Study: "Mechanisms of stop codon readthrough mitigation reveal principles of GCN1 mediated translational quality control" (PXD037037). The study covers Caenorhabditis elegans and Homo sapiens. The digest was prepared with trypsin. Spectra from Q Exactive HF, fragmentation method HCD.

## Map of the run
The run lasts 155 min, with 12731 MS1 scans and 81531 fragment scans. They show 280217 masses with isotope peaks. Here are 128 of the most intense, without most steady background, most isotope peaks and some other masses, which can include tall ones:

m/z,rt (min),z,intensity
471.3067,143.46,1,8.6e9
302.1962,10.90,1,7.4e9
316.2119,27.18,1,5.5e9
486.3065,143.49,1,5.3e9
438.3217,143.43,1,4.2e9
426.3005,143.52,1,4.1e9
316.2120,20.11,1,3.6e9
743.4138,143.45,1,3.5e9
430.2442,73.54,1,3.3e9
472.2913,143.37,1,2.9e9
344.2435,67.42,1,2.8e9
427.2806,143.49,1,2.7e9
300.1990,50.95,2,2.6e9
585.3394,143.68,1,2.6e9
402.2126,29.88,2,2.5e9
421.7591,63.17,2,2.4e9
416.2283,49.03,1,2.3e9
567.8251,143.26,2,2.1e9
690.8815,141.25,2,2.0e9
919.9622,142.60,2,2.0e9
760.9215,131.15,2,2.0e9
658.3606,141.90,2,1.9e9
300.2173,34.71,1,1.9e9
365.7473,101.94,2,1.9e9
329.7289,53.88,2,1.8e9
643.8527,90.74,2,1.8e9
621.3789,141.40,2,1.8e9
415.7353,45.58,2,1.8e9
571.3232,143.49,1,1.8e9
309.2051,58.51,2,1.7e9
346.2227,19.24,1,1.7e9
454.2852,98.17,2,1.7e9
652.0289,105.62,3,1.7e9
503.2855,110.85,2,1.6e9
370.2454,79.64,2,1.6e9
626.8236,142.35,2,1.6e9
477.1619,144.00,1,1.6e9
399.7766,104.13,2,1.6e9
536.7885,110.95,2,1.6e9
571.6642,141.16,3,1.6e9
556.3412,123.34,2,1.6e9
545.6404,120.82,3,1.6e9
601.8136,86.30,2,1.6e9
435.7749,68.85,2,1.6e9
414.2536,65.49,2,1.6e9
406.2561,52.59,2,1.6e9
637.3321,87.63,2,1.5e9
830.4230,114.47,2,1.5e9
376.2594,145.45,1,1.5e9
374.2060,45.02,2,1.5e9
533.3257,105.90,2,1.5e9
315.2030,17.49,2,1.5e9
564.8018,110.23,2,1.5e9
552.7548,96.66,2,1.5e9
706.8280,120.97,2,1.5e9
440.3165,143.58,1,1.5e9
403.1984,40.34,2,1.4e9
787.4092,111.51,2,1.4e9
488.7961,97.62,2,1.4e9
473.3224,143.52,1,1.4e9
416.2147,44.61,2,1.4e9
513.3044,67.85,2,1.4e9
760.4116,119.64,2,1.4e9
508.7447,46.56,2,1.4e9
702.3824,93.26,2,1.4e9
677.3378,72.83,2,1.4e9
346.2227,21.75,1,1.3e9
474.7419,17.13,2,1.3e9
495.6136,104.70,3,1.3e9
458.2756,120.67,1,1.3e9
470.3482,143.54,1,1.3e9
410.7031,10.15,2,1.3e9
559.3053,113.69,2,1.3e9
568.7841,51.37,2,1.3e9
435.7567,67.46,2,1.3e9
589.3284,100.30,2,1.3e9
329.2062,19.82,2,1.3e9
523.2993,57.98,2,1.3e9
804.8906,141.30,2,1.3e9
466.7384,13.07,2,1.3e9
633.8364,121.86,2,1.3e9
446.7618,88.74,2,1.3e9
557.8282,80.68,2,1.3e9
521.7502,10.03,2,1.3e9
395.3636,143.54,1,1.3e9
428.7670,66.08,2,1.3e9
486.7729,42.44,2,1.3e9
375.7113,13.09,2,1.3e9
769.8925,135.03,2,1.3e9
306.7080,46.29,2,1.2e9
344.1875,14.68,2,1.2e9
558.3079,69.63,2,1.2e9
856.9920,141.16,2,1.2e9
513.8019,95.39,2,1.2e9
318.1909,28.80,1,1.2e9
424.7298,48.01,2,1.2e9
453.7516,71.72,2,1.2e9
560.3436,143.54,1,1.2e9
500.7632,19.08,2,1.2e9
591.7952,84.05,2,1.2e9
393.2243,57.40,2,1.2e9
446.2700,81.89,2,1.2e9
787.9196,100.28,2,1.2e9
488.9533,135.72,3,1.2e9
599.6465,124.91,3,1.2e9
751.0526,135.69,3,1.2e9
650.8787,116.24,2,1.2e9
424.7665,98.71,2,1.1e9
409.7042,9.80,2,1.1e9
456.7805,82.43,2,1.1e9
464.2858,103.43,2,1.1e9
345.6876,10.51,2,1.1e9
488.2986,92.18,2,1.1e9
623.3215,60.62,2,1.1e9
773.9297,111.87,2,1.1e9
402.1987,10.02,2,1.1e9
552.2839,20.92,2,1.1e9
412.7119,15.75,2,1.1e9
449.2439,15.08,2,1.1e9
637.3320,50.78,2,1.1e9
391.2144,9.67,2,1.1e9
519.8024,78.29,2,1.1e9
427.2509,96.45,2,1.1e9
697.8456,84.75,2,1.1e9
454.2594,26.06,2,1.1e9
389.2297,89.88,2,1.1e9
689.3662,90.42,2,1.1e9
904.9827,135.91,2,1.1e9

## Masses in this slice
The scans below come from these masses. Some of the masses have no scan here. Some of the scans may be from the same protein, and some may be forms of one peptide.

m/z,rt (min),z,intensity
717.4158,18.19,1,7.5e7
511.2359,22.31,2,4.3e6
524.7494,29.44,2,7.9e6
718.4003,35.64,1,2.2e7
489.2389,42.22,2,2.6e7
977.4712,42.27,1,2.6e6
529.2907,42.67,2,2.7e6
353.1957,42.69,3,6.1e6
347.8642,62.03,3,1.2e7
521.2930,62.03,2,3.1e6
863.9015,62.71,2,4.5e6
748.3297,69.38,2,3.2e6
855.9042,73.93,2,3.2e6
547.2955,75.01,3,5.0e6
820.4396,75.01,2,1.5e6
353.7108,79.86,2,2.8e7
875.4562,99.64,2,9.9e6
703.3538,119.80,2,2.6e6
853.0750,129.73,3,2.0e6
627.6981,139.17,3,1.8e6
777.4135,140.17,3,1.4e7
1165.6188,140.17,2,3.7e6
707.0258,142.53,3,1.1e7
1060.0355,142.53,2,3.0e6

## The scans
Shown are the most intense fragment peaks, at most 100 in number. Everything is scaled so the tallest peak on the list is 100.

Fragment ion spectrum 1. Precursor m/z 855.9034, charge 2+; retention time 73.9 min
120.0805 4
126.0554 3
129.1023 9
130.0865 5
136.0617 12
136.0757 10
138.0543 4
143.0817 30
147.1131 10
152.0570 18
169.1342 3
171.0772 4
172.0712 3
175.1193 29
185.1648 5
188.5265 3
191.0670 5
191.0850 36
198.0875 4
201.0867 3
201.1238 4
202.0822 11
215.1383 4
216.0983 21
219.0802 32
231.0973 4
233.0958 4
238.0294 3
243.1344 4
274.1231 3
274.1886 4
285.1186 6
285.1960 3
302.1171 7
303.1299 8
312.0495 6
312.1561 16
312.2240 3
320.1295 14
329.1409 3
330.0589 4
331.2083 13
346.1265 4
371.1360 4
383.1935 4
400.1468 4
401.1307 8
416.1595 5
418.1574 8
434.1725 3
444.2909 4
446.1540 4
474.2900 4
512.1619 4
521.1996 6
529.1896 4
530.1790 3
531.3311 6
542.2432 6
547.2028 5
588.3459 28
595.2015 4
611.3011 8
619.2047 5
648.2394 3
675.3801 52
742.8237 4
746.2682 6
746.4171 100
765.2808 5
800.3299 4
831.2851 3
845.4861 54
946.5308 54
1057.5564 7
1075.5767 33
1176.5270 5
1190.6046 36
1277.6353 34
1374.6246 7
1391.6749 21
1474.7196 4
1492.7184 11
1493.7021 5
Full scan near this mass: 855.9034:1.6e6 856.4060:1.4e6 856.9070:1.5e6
Best match: SMTNSDETVASGSLGVR, 99%
Peak assignments: 175.1193 (y1); 191.0850 (a2); 198.0875 (internal TN-H2O); 201.1238 (internal TV); 202.0822 (internal NS); 216.0983 (internal TN); 219.0802 (b2); 231.0973 (internal ET); 233.0958 (internal MT); 274.1886 (y2); 285.1186 (internal TNS-H2O); 302.1171 (b3-H2O); 303.1299 (internal TNS); 320.1295 (b3); 331.2083 (y3); 346.1265 (internal DET); 416.1595 (b4-H2O); 418.1574 (internal TNSD); 434.1725 (b4); 444.2909 (y4); 446.1540 (internal NSDE); 521.1996 (b5); 531.3311 (y5); 588.3459 (y6); 619.2047 (b6-NH3); 675.3801 (y7); 746.4171 (y8); 765.2808 (b7); 845.4861 (y9); 946.5308 (y10); 1057.5564 (y11-H2O); 1075.5767 (y11); 1190.6046 (y12); 1277.6353 (y13); 1391.6749 (y14); 1474.7196 (y15-H2O); 1492.7184 (y15)

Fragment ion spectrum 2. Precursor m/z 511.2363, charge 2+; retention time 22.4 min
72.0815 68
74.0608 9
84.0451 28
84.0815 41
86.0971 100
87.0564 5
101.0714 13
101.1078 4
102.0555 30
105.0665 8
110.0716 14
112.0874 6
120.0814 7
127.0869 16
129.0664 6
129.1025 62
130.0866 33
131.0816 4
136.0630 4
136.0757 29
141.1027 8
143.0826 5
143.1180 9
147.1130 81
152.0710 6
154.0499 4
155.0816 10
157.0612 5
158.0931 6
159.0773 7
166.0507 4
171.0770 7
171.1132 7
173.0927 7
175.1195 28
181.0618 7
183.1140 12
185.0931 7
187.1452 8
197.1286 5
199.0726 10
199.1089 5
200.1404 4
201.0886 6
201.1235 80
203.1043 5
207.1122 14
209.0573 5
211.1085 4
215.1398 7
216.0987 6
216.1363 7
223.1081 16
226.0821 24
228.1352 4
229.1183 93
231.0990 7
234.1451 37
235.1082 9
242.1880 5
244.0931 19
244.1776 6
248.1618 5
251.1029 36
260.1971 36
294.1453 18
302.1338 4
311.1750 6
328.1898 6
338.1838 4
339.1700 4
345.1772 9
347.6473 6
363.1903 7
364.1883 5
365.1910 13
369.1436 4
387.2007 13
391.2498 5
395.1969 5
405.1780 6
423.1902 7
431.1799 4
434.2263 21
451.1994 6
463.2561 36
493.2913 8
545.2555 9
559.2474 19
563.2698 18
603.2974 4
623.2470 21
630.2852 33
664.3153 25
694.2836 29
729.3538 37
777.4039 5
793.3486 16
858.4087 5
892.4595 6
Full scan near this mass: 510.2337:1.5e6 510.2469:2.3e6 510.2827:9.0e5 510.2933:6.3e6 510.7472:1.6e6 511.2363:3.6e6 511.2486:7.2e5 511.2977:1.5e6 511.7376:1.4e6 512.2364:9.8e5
Best match: VEVAGDM(+15.99)ER, 99%
Peak assignments: 72.0815 (imm(V)); 84.0451 (imm(E-H2O)); 102.0555 (imm(E)); 112.0874 (imm(R-NH3)); 158.0931 (y1-NH3); 175.1195 (y1); 201.1235 (a2); 211.1085 (b2-H2O); 228.1352 (internal VAG); 229.1183 (b2); 244.0931 (internal AGD); 328.1898 (b3); 347.6473 (y6++); 387.2007 (y3-CH4SO); 451.1994 (y3); 559.2474 (y5-CH4SO); 623.2470 (y5); 630.2852 (y6-CH4SO); 694.2836 (y6); 729.3538 (y7-CH4SO); 793.3486 (y7)

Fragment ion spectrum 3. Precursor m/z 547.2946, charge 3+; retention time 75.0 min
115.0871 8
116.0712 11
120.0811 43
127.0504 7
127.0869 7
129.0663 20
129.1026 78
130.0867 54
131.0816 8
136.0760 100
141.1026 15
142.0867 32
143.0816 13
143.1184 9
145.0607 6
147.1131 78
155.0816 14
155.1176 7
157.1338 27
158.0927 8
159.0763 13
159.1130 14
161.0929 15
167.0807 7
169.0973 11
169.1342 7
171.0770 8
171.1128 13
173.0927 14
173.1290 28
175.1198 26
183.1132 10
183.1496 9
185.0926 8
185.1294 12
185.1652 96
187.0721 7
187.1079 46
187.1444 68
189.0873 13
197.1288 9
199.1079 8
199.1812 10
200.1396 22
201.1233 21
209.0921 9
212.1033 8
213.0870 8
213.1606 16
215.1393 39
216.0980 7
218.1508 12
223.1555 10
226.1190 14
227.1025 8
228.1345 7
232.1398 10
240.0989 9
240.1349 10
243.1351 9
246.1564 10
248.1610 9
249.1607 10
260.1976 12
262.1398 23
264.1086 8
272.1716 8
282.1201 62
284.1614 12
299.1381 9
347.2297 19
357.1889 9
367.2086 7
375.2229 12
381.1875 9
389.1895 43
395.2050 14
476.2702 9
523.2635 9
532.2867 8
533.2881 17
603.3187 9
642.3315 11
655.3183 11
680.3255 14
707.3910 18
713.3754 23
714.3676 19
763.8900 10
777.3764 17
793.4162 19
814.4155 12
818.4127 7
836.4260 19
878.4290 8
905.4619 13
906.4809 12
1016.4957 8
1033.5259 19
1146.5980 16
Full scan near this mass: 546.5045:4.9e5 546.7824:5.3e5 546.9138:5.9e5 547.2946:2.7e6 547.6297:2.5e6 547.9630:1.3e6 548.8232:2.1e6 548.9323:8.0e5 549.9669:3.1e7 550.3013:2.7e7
Best match: LVSGHIQSDNLESLK, 99%
Peak assignments: 129.1026 (y1-H2O); 130.0867 (y1-NH3); 147.1131 (y1); 185.1652 (a2); 213.1606 (b2); 260.1976 (y2); 264.1086 (internal SGH-H2O); 282.1201 (internal SGH); 347.2297 (y3); 381.1875 (internal VSGH); 395.2050 (internal SGHI); 476.2702 (y4); 642.3315 (y11++); 714.3676 (y13++); 763.8900 (y14++); 818.4127 (y7); 905.4619 (y8); 1016.4957 (y9-NH3); 1033.5259 (y9); 1146.5980 (y10)

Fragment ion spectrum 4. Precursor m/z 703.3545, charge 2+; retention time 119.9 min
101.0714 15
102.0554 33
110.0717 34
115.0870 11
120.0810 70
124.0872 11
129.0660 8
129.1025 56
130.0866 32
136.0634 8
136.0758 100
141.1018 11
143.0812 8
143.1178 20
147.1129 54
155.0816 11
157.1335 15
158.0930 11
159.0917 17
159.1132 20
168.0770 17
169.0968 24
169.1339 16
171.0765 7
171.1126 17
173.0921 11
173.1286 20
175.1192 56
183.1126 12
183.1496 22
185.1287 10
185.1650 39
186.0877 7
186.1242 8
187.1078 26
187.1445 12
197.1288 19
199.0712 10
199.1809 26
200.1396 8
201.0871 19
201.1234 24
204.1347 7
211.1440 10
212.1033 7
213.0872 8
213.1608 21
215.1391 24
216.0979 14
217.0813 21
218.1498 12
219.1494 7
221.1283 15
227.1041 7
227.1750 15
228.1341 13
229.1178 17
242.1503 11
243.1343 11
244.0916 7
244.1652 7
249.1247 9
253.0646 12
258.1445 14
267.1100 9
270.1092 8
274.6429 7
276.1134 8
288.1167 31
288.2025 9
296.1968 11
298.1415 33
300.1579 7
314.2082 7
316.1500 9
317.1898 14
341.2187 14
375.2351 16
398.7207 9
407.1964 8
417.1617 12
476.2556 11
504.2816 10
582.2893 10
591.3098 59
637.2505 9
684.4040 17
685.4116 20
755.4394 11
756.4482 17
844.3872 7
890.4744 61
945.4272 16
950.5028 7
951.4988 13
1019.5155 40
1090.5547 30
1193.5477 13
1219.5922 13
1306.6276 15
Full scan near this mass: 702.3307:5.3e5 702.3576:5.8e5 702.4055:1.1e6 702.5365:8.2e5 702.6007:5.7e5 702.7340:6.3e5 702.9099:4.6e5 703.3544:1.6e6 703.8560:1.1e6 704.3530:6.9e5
Best match: VSEAEWLSESLR, 99%
Peak assignments: 102.0554 (imm(E)); 158.0930 (y1-NH3); 159.0917 (imm(W)); 159.1132 (a2); 169.0968 (b2-H2O); 175.1192 (y1); 187.1078 (b2); 270.1092 (internal SEA-H2O); 288.1167 (internal SEA); 288.2025 (y2); 298.1415 (b3-H2O); 316.1500 (b3); 375.2351 (y3); 417.1617 (internal SEAE); 504.2816 (y4); 591.3098 (y5); 890.4744 (y7); 1019.5155 (y8); 1090.5547 (y9); 1219.5922 (y10); 1306.6276 (y11)

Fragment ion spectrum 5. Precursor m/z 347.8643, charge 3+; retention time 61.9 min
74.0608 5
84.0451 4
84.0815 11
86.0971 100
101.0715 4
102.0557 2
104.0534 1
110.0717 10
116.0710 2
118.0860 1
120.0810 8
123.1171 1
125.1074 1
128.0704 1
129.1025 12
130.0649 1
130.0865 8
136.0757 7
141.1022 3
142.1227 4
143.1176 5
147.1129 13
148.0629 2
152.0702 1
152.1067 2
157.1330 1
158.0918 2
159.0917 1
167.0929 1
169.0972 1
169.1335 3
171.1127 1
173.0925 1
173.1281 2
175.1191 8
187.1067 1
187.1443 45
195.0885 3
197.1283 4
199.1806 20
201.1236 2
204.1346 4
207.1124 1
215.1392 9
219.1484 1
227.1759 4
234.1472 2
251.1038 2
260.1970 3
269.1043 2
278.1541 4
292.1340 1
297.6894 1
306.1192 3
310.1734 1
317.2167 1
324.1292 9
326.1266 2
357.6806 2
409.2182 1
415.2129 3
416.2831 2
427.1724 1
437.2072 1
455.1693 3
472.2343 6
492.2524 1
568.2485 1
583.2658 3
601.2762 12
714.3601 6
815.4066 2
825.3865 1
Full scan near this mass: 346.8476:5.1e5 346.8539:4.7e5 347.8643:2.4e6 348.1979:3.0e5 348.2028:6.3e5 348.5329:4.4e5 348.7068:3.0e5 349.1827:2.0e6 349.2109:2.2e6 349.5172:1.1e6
Best match: LLTLEGHMK, 99%
Peak assignments: 74.0608 (y1++); 84.0451 (imm(E-H2O)); 84.0815 (imm(K-NH3)); 86.0971 (imm(L/I)); 102.0557 (imm(E)); 104.0534 (imm(M)); 110.0717 (imm(H)); 129.1025 (y1-H2O); 130.0865 (y1-NH3); 147.1129 (y1); 167.0929 (internal GH-CO); 187.1443 (internal LT-CO); 195.0885 (internal GH); 197.1283 (internal LT-H2O); 199.1806 (a2); 215.1392 (internal LT); 227.1759 (b2); 269.1043 (internal HM); 278.1541 (y2); 292.1340 (y5-H2O++); 306.1192 (internal EGH-H2O); 324.1292 (internal EGH); 326.1266 (internal GHM); 357.6806 (y6++); 415.2129 (y3); 455.1693 (internal EGHM); 472.2343 (y4); 583.2658 (y5-H2O); 601.2762 (y5); 714.3601 (y6); 815.4066 (y7)

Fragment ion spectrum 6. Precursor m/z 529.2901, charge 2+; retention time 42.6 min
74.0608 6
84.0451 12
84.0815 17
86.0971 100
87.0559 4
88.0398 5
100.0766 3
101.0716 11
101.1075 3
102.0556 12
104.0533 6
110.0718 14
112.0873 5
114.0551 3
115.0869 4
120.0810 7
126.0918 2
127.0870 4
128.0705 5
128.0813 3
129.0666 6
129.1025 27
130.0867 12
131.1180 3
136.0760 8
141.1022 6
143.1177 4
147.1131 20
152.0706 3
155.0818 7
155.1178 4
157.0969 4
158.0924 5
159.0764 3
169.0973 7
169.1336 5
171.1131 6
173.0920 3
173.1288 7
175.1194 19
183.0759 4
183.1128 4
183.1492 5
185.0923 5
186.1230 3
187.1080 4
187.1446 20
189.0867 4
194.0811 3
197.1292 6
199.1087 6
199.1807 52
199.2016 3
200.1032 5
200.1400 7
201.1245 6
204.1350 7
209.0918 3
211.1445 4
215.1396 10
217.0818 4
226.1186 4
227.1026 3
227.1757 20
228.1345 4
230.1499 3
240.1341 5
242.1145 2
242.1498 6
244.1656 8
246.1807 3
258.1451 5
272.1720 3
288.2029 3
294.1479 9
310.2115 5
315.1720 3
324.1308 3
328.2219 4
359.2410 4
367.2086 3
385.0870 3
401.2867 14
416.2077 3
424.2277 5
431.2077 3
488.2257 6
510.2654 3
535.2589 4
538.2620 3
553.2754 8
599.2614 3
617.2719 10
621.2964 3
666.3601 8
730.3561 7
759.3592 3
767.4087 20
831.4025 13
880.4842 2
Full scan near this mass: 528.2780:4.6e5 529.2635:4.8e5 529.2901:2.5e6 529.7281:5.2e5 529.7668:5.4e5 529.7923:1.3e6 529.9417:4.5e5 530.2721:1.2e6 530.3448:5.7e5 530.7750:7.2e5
Compared with scan 5, the neutral mass is about 15.99 Da heavier. Shared peaks include that scan's b2 and y1. Moved by the same mass: scan 5's y2 to 294.1479, y3 to 431.2077, y4 to 488.2257, y5 to 617.2719, y6 to 730.3561.
Best match: LLTLEGHM(+15.99)K, 99%
Peak assignments: 74.0608 (imm(T)); 84.0451 (imm(E-H2O)); 84.0815 (imm(K-NH3)); 86.0971 (imm(L/I)); 101.1075 (imm(K)); 102.0556 (imm(E)); 104.0533 (imm(M)); 110.0718 (imm(H)); 129.1025 (y1-H2O); 130.0867 (y1-NH3); 147.1131 (y1); 199.1807 (a2); 227.1757 (b2); 230.1499 (y2-CH4SO); 294.1479 (y2); 310.2115 (b3-H2O); 324.1308 (internal EGH); 328.2219 (b3); 367.2086 (y3-CH4SO); 416.2077 (y7++); 424.2277 (y4-CH4SO); 431.2077 (y3); 488.2257 (y4); 553.2754 (y5-CH4SO); 599.2614 (y5-H2O); 617.2719 (y5); 666.3601 (y6-CH4SO); 730.3561 (y6); 767.4087 (y7-CH4SO); 831.4025 (y7); 880.4842 (y8-CH4SO)

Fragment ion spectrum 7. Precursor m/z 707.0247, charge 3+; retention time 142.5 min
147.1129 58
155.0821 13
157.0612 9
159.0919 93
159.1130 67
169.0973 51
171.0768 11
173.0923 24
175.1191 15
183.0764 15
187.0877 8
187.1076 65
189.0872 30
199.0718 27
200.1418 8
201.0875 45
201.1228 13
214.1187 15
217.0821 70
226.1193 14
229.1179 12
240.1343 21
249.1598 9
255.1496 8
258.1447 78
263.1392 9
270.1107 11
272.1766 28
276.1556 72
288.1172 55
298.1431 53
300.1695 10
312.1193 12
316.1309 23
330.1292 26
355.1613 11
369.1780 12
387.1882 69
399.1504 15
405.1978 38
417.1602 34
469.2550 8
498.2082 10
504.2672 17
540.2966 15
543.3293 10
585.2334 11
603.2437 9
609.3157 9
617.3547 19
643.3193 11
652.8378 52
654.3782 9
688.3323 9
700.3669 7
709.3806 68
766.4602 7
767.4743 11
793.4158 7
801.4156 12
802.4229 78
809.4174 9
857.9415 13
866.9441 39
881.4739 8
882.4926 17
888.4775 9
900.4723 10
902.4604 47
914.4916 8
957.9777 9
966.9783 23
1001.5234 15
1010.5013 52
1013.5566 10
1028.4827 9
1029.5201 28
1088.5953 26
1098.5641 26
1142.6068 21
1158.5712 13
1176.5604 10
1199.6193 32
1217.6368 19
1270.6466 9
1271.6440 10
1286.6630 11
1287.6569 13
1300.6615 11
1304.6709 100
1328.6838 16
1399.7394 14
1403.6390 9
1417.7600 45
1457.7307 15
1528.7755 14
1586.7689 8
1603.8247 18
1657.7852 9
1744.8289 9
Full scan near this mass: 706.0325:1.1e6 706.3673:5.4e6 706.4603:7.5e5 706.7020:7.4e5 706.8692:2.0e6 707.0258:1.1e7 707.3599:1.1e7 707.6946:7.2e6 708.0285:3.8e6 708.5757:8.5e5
Against scan 4, the neutral mass is about 713.36 Da heavier. Recurring here: that scan's b2. Moved by the same mass: that scan's y1 to 888.4775 (y7 here), y3 to 1088.5953 (y9 here), y4 to 1217.6368 (y10 here), y5 to 1304.6709 (y11 here), y7 to 1603.8247 (y13 here).
Best match: VSEAEWLSESLRDLVEEK, 99%
Peak assignments: 147.1129 (y1); 159.0919 (imm(W)); 159.1130 (a2); 169.0973 (b2-H2O); 173.0923 (internal EA-CO); 183.0764 (internal EA-H2O); 187.1076 (b2); 189.0872 (internal SE-CO); 199.0718 (internal SE-H2O); 201.0875 (internal EA); 201.1228 (internal LS); 217.0821 (internal SE); 229.1179 (internal DL); 258.1447 (y2-H2O); 270.1107 (internal SEA-H2O); 272.1766 (internal WL-CO); 276.1556 (y2); 288.1172 (internal SEA); 298.1431 (b3-H2O); 300.1695 (internal WL); 312.1193 (internal EAE-H2O); 316.1309 (internal EW); 330.1292 (internal EAE); 369.1780 (b4-H2O); 387.1882 (b4); 405.1978 (y3); 417.1602 (internal SEAE); 504.2672 (y4); 617.3547 (y5); 652.8378 (y11++); 709.3806 (y12++); 793.4158 (y13-H2O++); 802.4229 (y13++); 857.9415 (b15++); 866.9441 (y14++); 888.4775 (y7); 902.4604 (y15++); 957.9777 (y16-H2O++); 966.9783 (y16++); 1010.5013 (y17++); 1088.5953 (y9); 1199.6193 (y10-H2O); 1217.6368 (y10); 1286.6630 (y11-H2O); 1287.6569 (y11-H2O iso1); 1304.6709 (y11); 1399.7394 (y12-H2O); 1417.7600 (y12); 1603.8247 (y13)

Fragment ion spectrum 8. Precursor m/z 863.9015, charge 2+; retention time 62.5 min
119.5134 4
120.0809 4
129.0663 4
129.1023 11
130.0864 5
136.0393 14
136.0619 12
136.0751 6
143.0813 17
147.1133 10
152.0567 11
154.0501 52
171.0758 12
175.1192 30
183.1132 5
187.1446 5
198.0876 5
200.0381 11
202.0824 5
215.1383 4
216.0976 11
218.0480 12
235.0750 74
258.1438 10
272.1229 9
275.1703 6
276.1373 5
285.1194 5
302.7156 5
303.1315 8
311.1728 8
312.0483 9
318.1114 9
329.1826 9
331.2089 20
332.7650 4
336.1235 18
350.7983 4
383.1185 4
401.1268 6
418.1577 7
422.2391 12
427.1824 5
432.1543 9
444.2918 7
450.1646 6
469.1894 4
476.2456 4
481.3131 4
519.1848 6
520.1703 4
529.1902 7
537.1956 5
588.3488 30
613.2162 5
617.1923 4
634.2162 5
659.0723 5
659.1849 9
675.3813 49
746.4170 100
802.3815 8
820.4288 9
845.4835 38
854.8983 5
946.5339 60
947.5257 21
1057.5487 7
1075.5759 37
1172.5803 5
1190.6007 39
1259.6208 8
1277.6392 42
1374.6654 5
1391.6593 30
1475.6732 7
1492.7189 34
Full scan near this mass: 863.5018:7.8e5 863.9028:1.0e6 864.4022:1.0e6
Compared with scan 1, this peptide measures about 16.00 Da heavier. The peaks in common include that scan's y8, y9, y10, y11, y12, y13, y14 and y15. Moved by the same mass: scan 1's b2 to 235.0750, b3 to 336.1235, b4 to 450.1646, b5 to 537.1956.
Best match: SM(+15.99)TNSDETVASGSLGVR, 99%
Peak assignments: 171.0758 (b2-CH4SO); 175.1192 (y1); 198.0876 (internal TN-H2O); 202.0824 (internal NS); 216.0976 (internal TN); 235.0750 (b2); 258.1438 (internal VAS); 272.1229 (b3-CH4SO); 285.1194 (internal TNS-H2O); 303.1315 (internal TNS); 318.1114 (b3-H2O); 331.2089 (y3); 336.1235 (b3); 418.1577 (internal TNSD); 432.1543 (b4-H2O); 444.2918 (y4); 450.1646 (b4); 519.1848 (b5-H2O); 520.1703 (b5-NH3); 537.1956 (b5); 588.3488 (y6); 634.2162 (b6-H2O); 675.3813 (y7); 746.4170 (y8); 845.4835 (y9); 854.8983 (prec-H2O++); 946.5339 (y10); 1075.5759 (y11); 1172.5803 (y12-H2O); 1190.6007 (y12); 1259.6208 (y13-H2O); 1277.6392 (y13); 1374.6654 (y14-NH3); 1391.6593 (y14); 1492.7189 (y15)

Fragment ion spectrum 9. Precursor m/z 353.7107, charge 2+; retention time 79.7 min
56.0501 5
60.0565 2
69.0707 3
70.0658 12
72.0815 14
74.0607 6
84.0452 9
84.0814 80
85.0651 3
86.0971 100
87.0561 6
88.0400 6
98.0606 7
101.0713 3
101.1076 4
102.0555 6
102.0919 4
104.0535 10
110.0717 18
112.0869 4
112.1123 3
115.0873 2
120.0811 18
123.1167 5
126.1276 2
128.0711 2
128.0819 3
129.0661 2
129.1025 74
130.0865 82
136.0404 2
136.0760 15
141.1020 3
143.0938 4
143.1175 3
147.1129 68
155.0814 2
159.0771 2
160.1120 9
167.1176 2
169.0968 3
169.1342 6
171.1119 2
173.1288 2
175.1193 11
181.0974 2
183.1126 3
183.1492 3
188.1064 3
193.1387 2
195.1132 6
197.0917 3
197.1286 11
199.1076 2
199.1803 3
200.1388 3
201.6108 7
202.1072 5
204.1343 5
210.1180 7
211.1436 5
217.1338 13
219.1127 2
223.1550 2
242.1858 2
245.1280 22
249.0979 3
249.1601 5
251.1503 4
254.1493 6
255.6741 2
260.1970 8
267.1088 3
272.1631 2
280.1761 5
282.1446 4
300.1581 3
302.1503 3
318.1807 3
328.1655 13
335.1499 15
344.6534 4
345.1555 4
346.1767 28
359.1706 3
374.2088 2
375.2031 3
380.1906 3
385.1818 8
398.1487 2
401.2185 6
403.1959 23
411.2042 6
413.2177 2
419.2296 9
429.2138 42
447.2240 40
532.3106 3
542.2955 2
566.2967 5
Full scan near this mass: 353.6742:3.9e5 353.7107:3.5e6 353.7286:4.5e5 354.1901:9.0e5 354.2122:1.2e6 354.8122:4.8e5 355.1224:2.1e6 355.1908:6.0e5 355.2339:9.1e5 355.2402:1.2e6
Best match: unassigned

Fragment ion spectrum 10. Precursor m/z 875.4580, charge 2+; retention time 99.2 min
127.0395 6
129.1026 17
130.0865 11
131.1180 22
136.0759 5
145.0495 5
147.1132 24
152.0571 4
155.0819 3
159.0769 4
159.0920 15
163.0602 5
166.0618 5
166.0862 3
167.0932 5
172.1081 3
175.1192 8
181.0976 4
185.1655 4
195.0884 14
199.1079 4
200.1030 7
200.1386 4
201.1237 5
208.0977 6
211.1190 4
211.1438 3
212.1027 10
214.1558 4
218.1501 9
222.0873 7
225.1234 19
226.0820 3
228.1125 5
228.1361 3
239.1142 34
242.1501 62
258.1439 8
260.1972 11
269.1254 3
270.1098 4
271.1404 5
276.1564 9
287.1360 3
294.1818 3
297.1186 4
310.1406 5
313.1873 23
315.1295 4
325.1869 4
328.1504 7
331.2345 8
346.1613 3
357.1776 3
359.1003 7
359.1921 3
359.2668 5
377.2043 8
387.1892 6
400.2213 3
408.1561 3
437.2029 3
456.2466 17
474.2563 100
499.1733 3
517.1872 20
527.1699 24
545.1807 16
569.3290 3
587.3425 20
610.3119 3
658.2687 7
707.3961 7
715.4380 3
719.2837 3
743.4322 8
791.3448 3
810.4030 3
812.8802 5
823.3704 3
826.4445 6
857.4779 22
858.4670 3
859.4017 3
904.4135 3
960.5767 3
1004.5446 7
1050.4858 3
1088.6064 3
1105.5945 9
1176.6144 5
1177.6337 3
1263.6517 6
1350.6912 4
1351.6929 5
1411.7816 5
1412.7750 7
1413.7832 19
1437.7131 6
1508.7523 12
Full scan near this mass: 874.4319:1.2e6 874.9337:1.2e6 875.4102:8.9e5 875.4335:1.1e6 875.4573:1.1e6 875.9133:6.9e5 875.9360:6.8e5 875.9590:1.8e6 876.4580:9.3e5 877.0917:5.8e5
Best match: IQASSSATFNGVIPTEK, 99%
Peak assignments: 129.1026 (y1-H2O); 130.0865 (y1-NH3); 147.1132 (y1); 159.0769 (internal AS); 172.1081 (internal QA-CO); 181.0976 (internal PT-H2O); 199.1079 (internal PT); 200.1030 (internal QA); 211.1438 (internal IP); 214.1558 (a2); 225.1234 (b2-NH3); 242.1501 (b2); 258.1439 (y2-H2O); 269.1254 (internal QAS-H2O); 271.1404 (internal NGV); 276.1564 (y2); 287.1360 (internal QAS); 310.1406 (internal PTE-H2O); 313.1873 (b3); 328.1504 (internal PTE); 359.1921 (y3-H2O); 377.2043 (y3); 400.2213 (b4); 456.2466 (y4-H2O); 474.2563 (y4); 569.3290 (y5-H2O); 587.3425 (y5); 743.4322 (y7); 810.4030 (y16-NH3++); 857.4779 (y8); 1004.5446 (y9); 1105.5945 (y10); 1176.6144 (y11); 1263.6517 (y12); 1350.6912 (y13); 1351.6929 (y13 iso1); 1437.7131 (y14); 1508.7523 (y15)

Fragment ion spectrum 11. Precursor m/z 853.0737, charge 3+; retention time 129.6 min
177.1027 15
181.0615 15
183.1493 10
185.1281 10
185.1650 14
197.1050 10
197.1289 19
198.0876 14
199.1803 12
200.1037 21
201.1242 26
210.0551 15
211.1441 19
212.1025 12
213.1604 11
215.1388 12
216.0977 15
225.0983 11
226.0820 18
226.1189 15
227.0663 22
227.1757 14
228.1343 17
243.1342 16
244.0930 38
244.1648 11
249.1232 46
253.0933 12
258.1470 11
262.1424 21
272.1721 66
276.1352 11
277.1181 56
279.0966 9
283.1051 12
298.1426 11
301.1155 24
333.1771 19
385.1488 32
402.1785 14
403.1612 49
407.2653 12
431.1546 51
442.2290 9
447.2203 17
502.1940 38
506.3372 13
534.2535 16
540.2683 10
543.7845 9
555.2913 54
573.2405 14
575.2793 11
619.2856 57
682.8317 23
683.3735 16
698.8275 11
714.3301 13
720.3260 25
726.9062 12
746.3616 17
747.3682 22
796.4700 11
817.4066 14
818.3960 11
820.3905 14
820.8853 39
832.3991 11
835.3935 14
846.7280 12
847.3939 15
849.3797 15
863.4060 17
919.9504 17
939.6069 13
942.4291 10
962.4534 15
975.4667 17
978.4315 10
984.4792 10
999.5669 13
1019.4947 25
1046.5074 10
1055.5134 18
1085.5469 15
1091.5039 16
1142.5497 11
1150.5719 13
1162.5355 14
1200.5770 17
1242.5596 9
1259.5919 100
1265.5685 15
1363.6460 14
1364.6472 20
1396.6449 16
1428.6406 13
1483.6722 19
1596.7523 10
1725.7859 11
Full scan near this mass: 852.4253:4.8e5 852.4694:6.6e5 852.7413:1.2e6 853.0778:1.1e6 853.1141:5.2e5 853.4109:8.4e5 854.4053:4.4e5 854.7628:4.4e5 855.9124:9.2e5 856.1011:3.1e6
Best match: QN(+0.98)GFAAQIEISHPAEIEWSNADK as its M+1 isotope, 90%
Peak assignments: 216.0977 (a2); 226.0820 (b2-H2O); 227.0663 (b2-NH3); 244.0930 (b2); 262.1424 (y2); 276.1352 (internal GFA); 283.1051 (b3-H2O); 298.1426 (internal PAE); 301.1155 (b3); 333.1771 (y3); 385.1488 (internal EWS-H2O); 403.1612 (internal EWS); 431.1546 (b4-NH3); 442.2290 (internal AQIE); 447.2203 (y4); 502.1940 (b5-NH3); 534.2535 (y5); 540.2683 (internal PAEIE); 573.2405 (b6-NH3); 698.8275 (y12++); 720.3260 (y6); 846.7280 (prec-H2O+++); 849.3797 (y7); 863.4060 (y15++); 919.9504 (y16++); 942.4291 (b9-H2O); 962.4534 (y8); 975.4667 (y17-NH3++); 1019.4947 (y18++); 1046.5074 (b19-H2O++); 1055.5134 (b19++); 1091.5039 (y9); 1142.5497 (b11-H2O); 1162.5355 (y10); 1242.5596 (y11-NH3); 1259.5919 (y11); 1396.6449 (y12); 1483.6722 (y13); 1596.7523 (y14); 1725.7859 (y15)

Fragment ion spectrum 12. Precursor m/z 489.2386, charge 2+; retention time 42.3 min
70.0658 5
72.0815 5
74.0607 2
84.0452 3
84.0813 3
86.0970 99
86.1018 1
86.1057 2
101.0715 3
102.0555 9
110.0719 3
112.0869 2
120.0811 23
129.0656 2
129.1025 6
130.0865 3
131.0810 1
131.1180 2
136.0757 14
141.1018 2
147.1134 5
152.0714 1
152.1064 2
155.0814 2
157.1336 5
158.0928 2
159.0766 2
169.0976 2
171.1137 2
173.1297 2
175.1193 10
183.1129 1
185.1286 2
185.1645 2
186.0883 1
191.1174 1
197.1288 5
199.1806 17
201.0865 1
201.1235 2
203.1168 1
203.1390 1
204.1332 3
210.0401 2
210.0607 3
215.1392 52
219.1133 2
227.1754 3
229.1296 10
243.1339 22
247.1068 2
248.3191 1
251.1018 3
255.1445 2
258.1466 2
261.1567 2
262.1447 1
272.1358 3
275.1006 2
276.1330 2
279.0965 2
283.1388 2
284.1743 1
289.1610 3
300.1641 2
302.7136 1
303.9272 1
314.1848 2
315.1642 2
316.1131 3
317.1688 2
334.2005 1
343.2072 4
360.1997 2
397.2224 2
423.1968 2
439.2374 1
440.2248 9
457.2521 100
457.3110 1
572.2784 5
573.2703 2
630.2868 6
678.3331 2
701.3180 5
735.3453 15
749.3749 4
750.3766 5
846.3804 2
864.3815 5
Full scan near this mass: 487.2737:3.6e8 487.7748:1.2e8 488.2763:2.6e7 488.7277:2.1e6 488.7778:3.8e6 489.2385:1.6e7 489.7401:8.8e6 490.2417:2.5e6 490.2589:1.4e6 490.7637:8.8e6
Best match: LEYDPANR, 99%
Peak assignments: 70.0658 (imm(P)); 84.0452 (imm(E-H2O)); 86.0970 (imm(L/I)); 102.0555 (imm(E)); 112.0869 (imm(R-NH3)); 136.0757 (imm(Y)); 141.1018 (internal PA-CO); 158.0928 (y1-NH3); 169.0976 (internal PA); 175.1193 (y1); 186.0883 (internal AN); 215.1392 (a2); 229.1296 (y4++); 243.1339 (b2); 251.1018 (internal YD-CO); 272.1358 (y2-NH3); 279.0965 (internal YD); 283.1388 (internal PAN); 289.1610 (y2); 360.1997 (y3); 440.2248 (y4-NH3); 457.2521 (y4); 572.2784 (y5); 735.3453 (y6); 846.3804 (y7-H2O); 864.3815 (y7)

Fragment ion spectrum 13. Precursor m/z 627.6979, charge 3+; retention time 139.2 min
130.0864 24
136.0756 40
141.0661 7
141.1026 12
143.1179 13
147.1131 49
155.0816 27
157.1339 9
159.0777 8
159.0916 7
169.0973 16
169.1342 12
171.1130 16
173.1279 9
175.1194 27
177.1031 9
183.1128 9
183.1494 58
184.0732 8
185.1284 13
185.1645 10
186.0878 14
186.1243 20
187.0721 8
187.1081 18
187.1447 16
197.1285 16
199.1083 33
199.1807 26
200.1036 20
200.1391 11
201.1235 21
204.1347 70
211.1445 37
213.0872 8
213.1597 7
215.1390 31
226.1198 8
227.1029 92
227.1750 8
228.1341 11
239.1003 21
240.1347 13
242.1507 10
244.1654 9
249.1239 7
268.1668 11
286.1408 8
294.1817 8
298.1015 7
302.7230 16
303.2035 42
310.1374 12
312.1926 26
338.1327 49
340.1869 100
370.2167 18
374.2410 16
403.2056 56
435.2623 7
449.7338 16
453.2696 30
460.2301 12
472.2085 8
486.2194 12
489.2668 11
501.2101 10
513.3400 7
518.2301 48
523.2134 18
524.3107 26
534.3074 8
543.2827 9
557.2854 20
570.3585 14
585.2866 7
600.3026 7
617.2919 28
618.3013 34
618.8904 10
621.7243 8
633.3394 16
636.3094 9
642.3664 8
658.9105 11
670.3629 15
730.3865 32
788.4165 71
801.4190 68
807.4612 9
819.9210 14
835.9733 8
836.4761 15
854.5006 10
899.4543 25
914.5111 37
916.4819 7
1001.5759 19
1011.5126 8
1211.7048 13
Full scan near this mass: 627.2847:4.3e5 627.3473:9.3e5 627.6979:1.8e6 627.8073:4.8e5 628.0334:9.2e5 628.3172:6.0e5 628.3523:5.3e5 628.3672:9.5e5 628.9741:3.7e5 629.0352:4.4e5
Best match: LPGPPAHPIFGNLGPIVGK, 99%
Peak assignments: 130.0864 (y1-NH3); 147.1131 (y1); 183.1494 (a2); 186.1243 (y2-H2O); 187.1081 (y2-NH3); 204.1347 (y2); 211.1445 (b2); 268.1668 (b3); 303.2035 (y3); 513.3400 (y5); 570.3585 (y6); 670.3629 (b7); 807.4612 (y16++); 835.9733 (y17++); 836.4761 (y17++ iso1); 854.5006 (y9); 1001.5759 (y10); 1211.7048 (y12)

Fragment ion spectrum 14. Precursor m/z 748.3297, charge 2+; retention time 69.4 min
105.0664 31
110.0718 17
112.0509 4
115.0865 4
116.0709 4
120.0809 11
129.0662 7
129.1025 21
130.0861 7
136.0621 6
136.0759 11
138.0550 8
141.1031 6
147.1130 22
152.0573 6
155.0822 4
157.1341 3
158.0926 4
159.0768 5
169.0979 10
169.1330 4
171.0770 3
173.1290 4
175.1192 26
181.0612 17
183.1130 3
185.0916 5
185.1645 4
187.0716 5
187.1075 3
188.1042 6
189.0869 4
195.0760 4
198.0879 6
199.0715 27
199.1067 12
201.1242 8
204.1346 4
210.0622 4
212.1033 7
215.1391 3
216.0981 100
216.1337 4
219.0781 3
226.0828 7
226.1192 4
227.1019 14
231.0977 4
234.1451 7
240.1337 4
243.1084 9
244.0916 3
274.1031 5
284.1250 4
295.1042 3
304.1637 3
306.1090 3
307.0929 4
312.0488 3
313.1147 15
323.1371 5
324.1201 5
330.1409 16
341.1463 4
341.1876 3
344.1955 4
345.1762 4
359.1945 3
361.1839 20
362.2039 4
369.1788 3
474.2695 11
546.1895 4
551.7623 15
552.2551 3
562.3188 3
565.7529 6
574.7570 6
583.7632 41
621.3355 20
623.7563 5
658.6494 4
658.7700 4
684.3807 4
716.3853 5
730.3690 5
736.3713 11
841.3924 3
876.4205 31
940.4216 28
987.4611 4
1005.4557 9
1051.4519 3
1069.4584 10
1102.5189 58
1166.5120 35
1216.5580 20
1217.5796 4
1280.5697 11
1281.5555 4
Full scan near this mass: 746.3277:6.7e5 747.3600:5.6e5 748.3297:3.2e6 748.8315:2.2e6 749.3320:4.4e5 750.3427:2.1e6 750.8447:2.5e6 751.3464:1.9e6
Best match: SQNPEGM(+15.99)DFLGER, 99%
Peak assignments: 120.0809 (imm(F)); 158.0926 (y1-NH3); 159.0768 (internal EG-CO); 175.1192 (y1); 187.0716 (internal EG); 188.1042 (a2); 198.0879 (b2-H2O); 199.0715 (b2-NH3); 199.1067 (internal PE-CO); 212.1033 (internal NP); 216.0981 (b2); 227.1019 (internal PE); 243.1084 (internal QN); 284.1250 (internal PEG); 304.1637 (y2); 313.1147 (b3-NH3); 323.1371 (internal NPE-H2O); 330.1409 (b3); 341.1463 (internal NPE); 361.1839 (y3); 474.2695 (y4); 546.1895 (internal PEGM(+15.99)D); 551.7623 (y10-CH4SO++); 574.7570 (y10-H2O++); 583.7632 (y10++); 621.3355 (y5); 736.3713 (y6); 876.4205 (y8-CH4SO); 940.4216 (y8); 1051.4519 (y9-H2O); 1069.4584 (y9); 1102.5189 (y10-CH4SO); 1166.5120 (y10); 1216.5580 (y11-CH4SO); 1280.5697 (y11)

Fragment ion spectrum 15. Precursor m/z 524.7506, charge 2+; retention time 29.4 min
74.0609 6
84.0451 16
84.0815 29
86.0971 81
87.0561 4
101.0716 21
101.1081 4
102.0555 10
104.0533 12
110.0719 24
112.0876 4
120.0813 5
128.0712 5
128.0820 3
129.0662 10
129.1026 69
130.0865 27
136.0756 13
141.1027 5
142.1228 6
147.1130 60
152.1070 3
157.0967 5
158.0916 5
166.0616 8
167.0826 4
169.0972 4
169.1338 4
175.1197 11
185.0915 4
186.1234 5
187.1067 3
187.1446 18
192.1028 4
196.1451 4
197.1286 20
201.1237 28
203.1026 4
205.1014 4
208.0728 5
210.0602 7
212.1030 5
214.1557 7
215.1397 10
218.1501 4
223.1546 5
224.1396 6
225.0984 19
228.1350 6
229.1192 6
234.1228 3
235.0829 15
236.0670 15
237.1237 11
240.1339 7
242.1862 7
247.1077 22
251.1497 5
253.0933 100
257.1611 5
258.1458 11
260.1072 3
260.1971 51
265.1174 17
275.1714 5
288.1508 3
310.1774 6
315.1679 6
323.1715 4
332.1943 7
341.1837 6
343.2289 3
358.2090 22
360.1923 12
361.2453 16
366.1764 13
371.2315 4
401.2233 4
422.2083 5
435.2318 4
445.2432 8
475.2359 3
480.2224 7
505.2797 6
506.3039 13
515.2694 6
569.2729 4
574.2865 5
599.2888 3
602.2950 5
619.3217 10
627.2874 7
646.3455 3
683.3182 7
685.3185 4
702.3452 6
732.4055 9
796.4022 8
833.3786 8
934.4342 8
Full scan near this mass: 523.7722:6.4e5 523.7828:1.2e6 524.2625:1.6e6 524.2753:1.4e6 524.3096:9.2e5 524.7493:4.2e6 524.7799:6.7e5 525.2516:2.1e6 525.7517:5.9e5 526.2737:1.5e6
Best match: DHINFM(+15.99)QK, 99%
Peak assignments: 84.0451 (imm(Q-NH3)); 84.0815 (imm(K-NH3)); 86.0971 (imm(L/I)); 87.0561 (imm(N)); 101.0716 (imm(Q)); 101.1081 (imm(K)); 104.0533 (imm(M)); 110.0719 (imm(H)); 120.0813 (imm(F)); 129.1026 (y1-H2O); 130.0865 (y1-NH3); 147.1130 (y1); 225.0984 (a2); 235.0829 (b2-H2O); 253.0933 (b2); 257.1611 (y2-H2O); 258.1458 (y2-NH3); 275.1714 (y2); 358.2090 (y3-CH4SO); 366.1764 (b3); 422.2083 (y3); 480.2224 (b4); 505.2797 (y4-CH4SO); 569.2729 (y4); 619.3217 (y5-CH4SO); 627.2874 (b5); 683.3182 (y5); 732.4055 (y6-CH4SO); 796.4022 (y6)

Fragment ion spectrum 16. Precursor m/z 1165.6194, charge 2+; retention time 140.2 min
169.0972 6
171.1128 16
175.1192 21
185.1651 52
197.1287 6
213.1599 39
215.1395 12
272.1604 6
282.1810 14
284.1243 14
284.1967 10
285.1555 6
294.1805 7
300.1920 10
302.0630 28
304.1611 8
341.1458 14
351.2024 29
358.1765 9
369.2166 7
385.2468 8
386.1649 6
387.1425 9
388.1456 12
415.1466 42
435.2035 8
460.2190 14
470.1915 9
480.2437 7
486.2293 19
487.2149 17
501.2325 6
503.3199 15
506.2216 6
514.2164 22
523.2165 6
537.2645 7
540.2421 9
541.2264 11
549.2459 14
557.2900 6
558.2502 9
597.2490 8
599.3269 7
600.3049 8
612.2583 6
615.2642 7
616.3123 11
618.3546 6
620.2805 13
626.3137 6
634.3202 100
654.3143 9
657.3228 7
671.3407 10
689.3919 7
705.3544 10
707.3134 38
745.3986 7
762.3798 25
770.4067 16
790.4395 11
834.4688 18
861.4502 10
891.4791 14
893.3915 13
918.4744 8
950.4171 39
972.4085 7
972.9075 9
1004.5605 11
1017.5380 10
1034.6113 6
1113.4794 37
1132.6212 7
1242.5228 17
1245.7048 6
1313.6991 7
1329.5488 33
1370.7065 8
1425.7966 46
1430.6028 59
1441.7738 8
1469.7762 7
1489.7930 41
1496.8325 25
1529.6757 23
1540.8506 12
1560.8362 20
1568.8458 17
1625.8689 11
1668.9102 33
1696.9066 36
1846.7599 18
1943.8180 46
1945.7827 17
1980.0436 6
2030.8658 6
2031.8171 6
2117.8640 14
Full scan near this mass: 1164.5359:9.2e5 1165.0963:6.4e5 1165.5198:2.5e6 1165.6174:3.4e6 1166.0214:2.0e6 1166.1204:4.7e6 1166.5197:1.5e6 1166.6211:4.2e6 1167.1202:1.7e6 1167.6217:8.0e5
Best match: GITFEDVRVPAANVVGAPGEGFK, 99%
Peak assignments: 171.1128 (b2); 272.1604 (b3); 284.1243 (internal PGE); 285.1555 (internal ANV); 294.1805 (y2); 341.1458 (internal PGEG); 351.2024 (y3); 480.2437 (y4); 537.2645 (y5); 600.3049 (y13-NH3++); 616.3123 (y6-H2O); 634.3202 (y6); 705.3544 (y7); 762.3798 (b7); 834.4688 (y17++); 861.4502 (y9); 918.4744 (b8); 1017.5380 (b9); 1313.6991 (y14); 1370.7065 (b13); 1441.7738 (a14); 1469.7762 (b14); 1540.8506 (a15); 1568.8458 (b15); 1625.8689 (b16); 1668.9102 (a17); 1696.9066 (b17); 1980.0436 (b20)

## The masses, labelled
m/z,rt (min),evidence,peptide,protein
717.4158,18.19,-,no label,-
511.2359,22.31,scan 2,VEVAGDM(+15.99)ER,Malate dehydrogenase (G5EDW8)
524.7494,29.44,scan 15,DHINFM(+15.99)QK,calu-1
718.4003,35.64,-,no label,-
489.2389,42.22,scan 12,LEYDPANR,hpo-19
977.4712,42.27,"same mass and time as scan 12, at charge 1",LEYDPANR,hpo-19
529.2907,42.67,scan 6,LLTLEGHM(+15.99)K,nra-4
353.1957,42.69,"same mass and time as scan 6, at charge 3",LLTLEGHM(+15.99)K,nra-4
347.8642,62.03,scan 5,LLTLEGHMK,nra-4
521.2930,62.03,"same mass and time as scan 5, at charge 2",LLTLEGHMK,nra-4
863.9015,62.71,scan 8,SM(+15.99)TNSDETVASGSLGVR,R144.12
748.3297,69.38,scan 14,SQNPEGM(+15.99)DFLGER,R144.12
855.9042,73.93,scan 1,SMTNSDETVASGSLGVR,R144.12
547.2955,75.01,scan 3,LVSGHIQSDNLESLK,ddo-2
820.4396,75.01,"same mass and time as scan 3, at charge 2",LVSGHIQSDNLESLK,ddo-2
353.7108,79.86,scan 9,no label,-
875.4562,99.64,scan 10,IQASSSATFNGVIPTEK,mrpl-58
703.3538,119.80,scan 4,VSEAEWLSESLR,mrpl-58
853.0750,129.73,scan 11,QN(+0.98)GFAAQIEISHPAEIEWSNADK as its M+1 isotope,nra-4
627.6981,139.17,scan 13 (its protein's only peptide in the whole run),LPGPPAHPIFGNLGPIVGK,cyp-29a2 (rests on one peptide)
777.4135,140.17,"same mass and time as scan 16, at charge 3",GITFEDVRVPAANVVGAPGEGFK,acdh-7
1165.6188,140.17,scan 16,GITFEDVRVPAANVVGAPGEGFK,acdh-7
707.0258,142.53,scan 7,VSEAEWLSESLRDLVEEK,mrpl-58
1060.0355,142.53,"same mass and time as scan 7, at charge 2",VSEAEWLSESLRDLVEEK,mrpl-58

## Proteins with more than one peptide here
- Scans 1, 8 and 14: 2 peptides of Uncharacterized protein R144.12 (R144.12, Q629J5). These scans cover residues 96-112 and 137-149 of its 333 residues.
- Scans 4, 7 and 10: 3 peptides of Large ribosomal subunit protein mL62 (mrpl-58, Q95QC2). These scans cover residues 16-32 and 61-78 of its 165 residues.
- Scans 5, 6 and 11: 2 peptides of Nicotinic receptor-associated protein 4 (nra-4, H2KYE0). These scans cover residues 44-52 and 546-568 of its 1123 residues.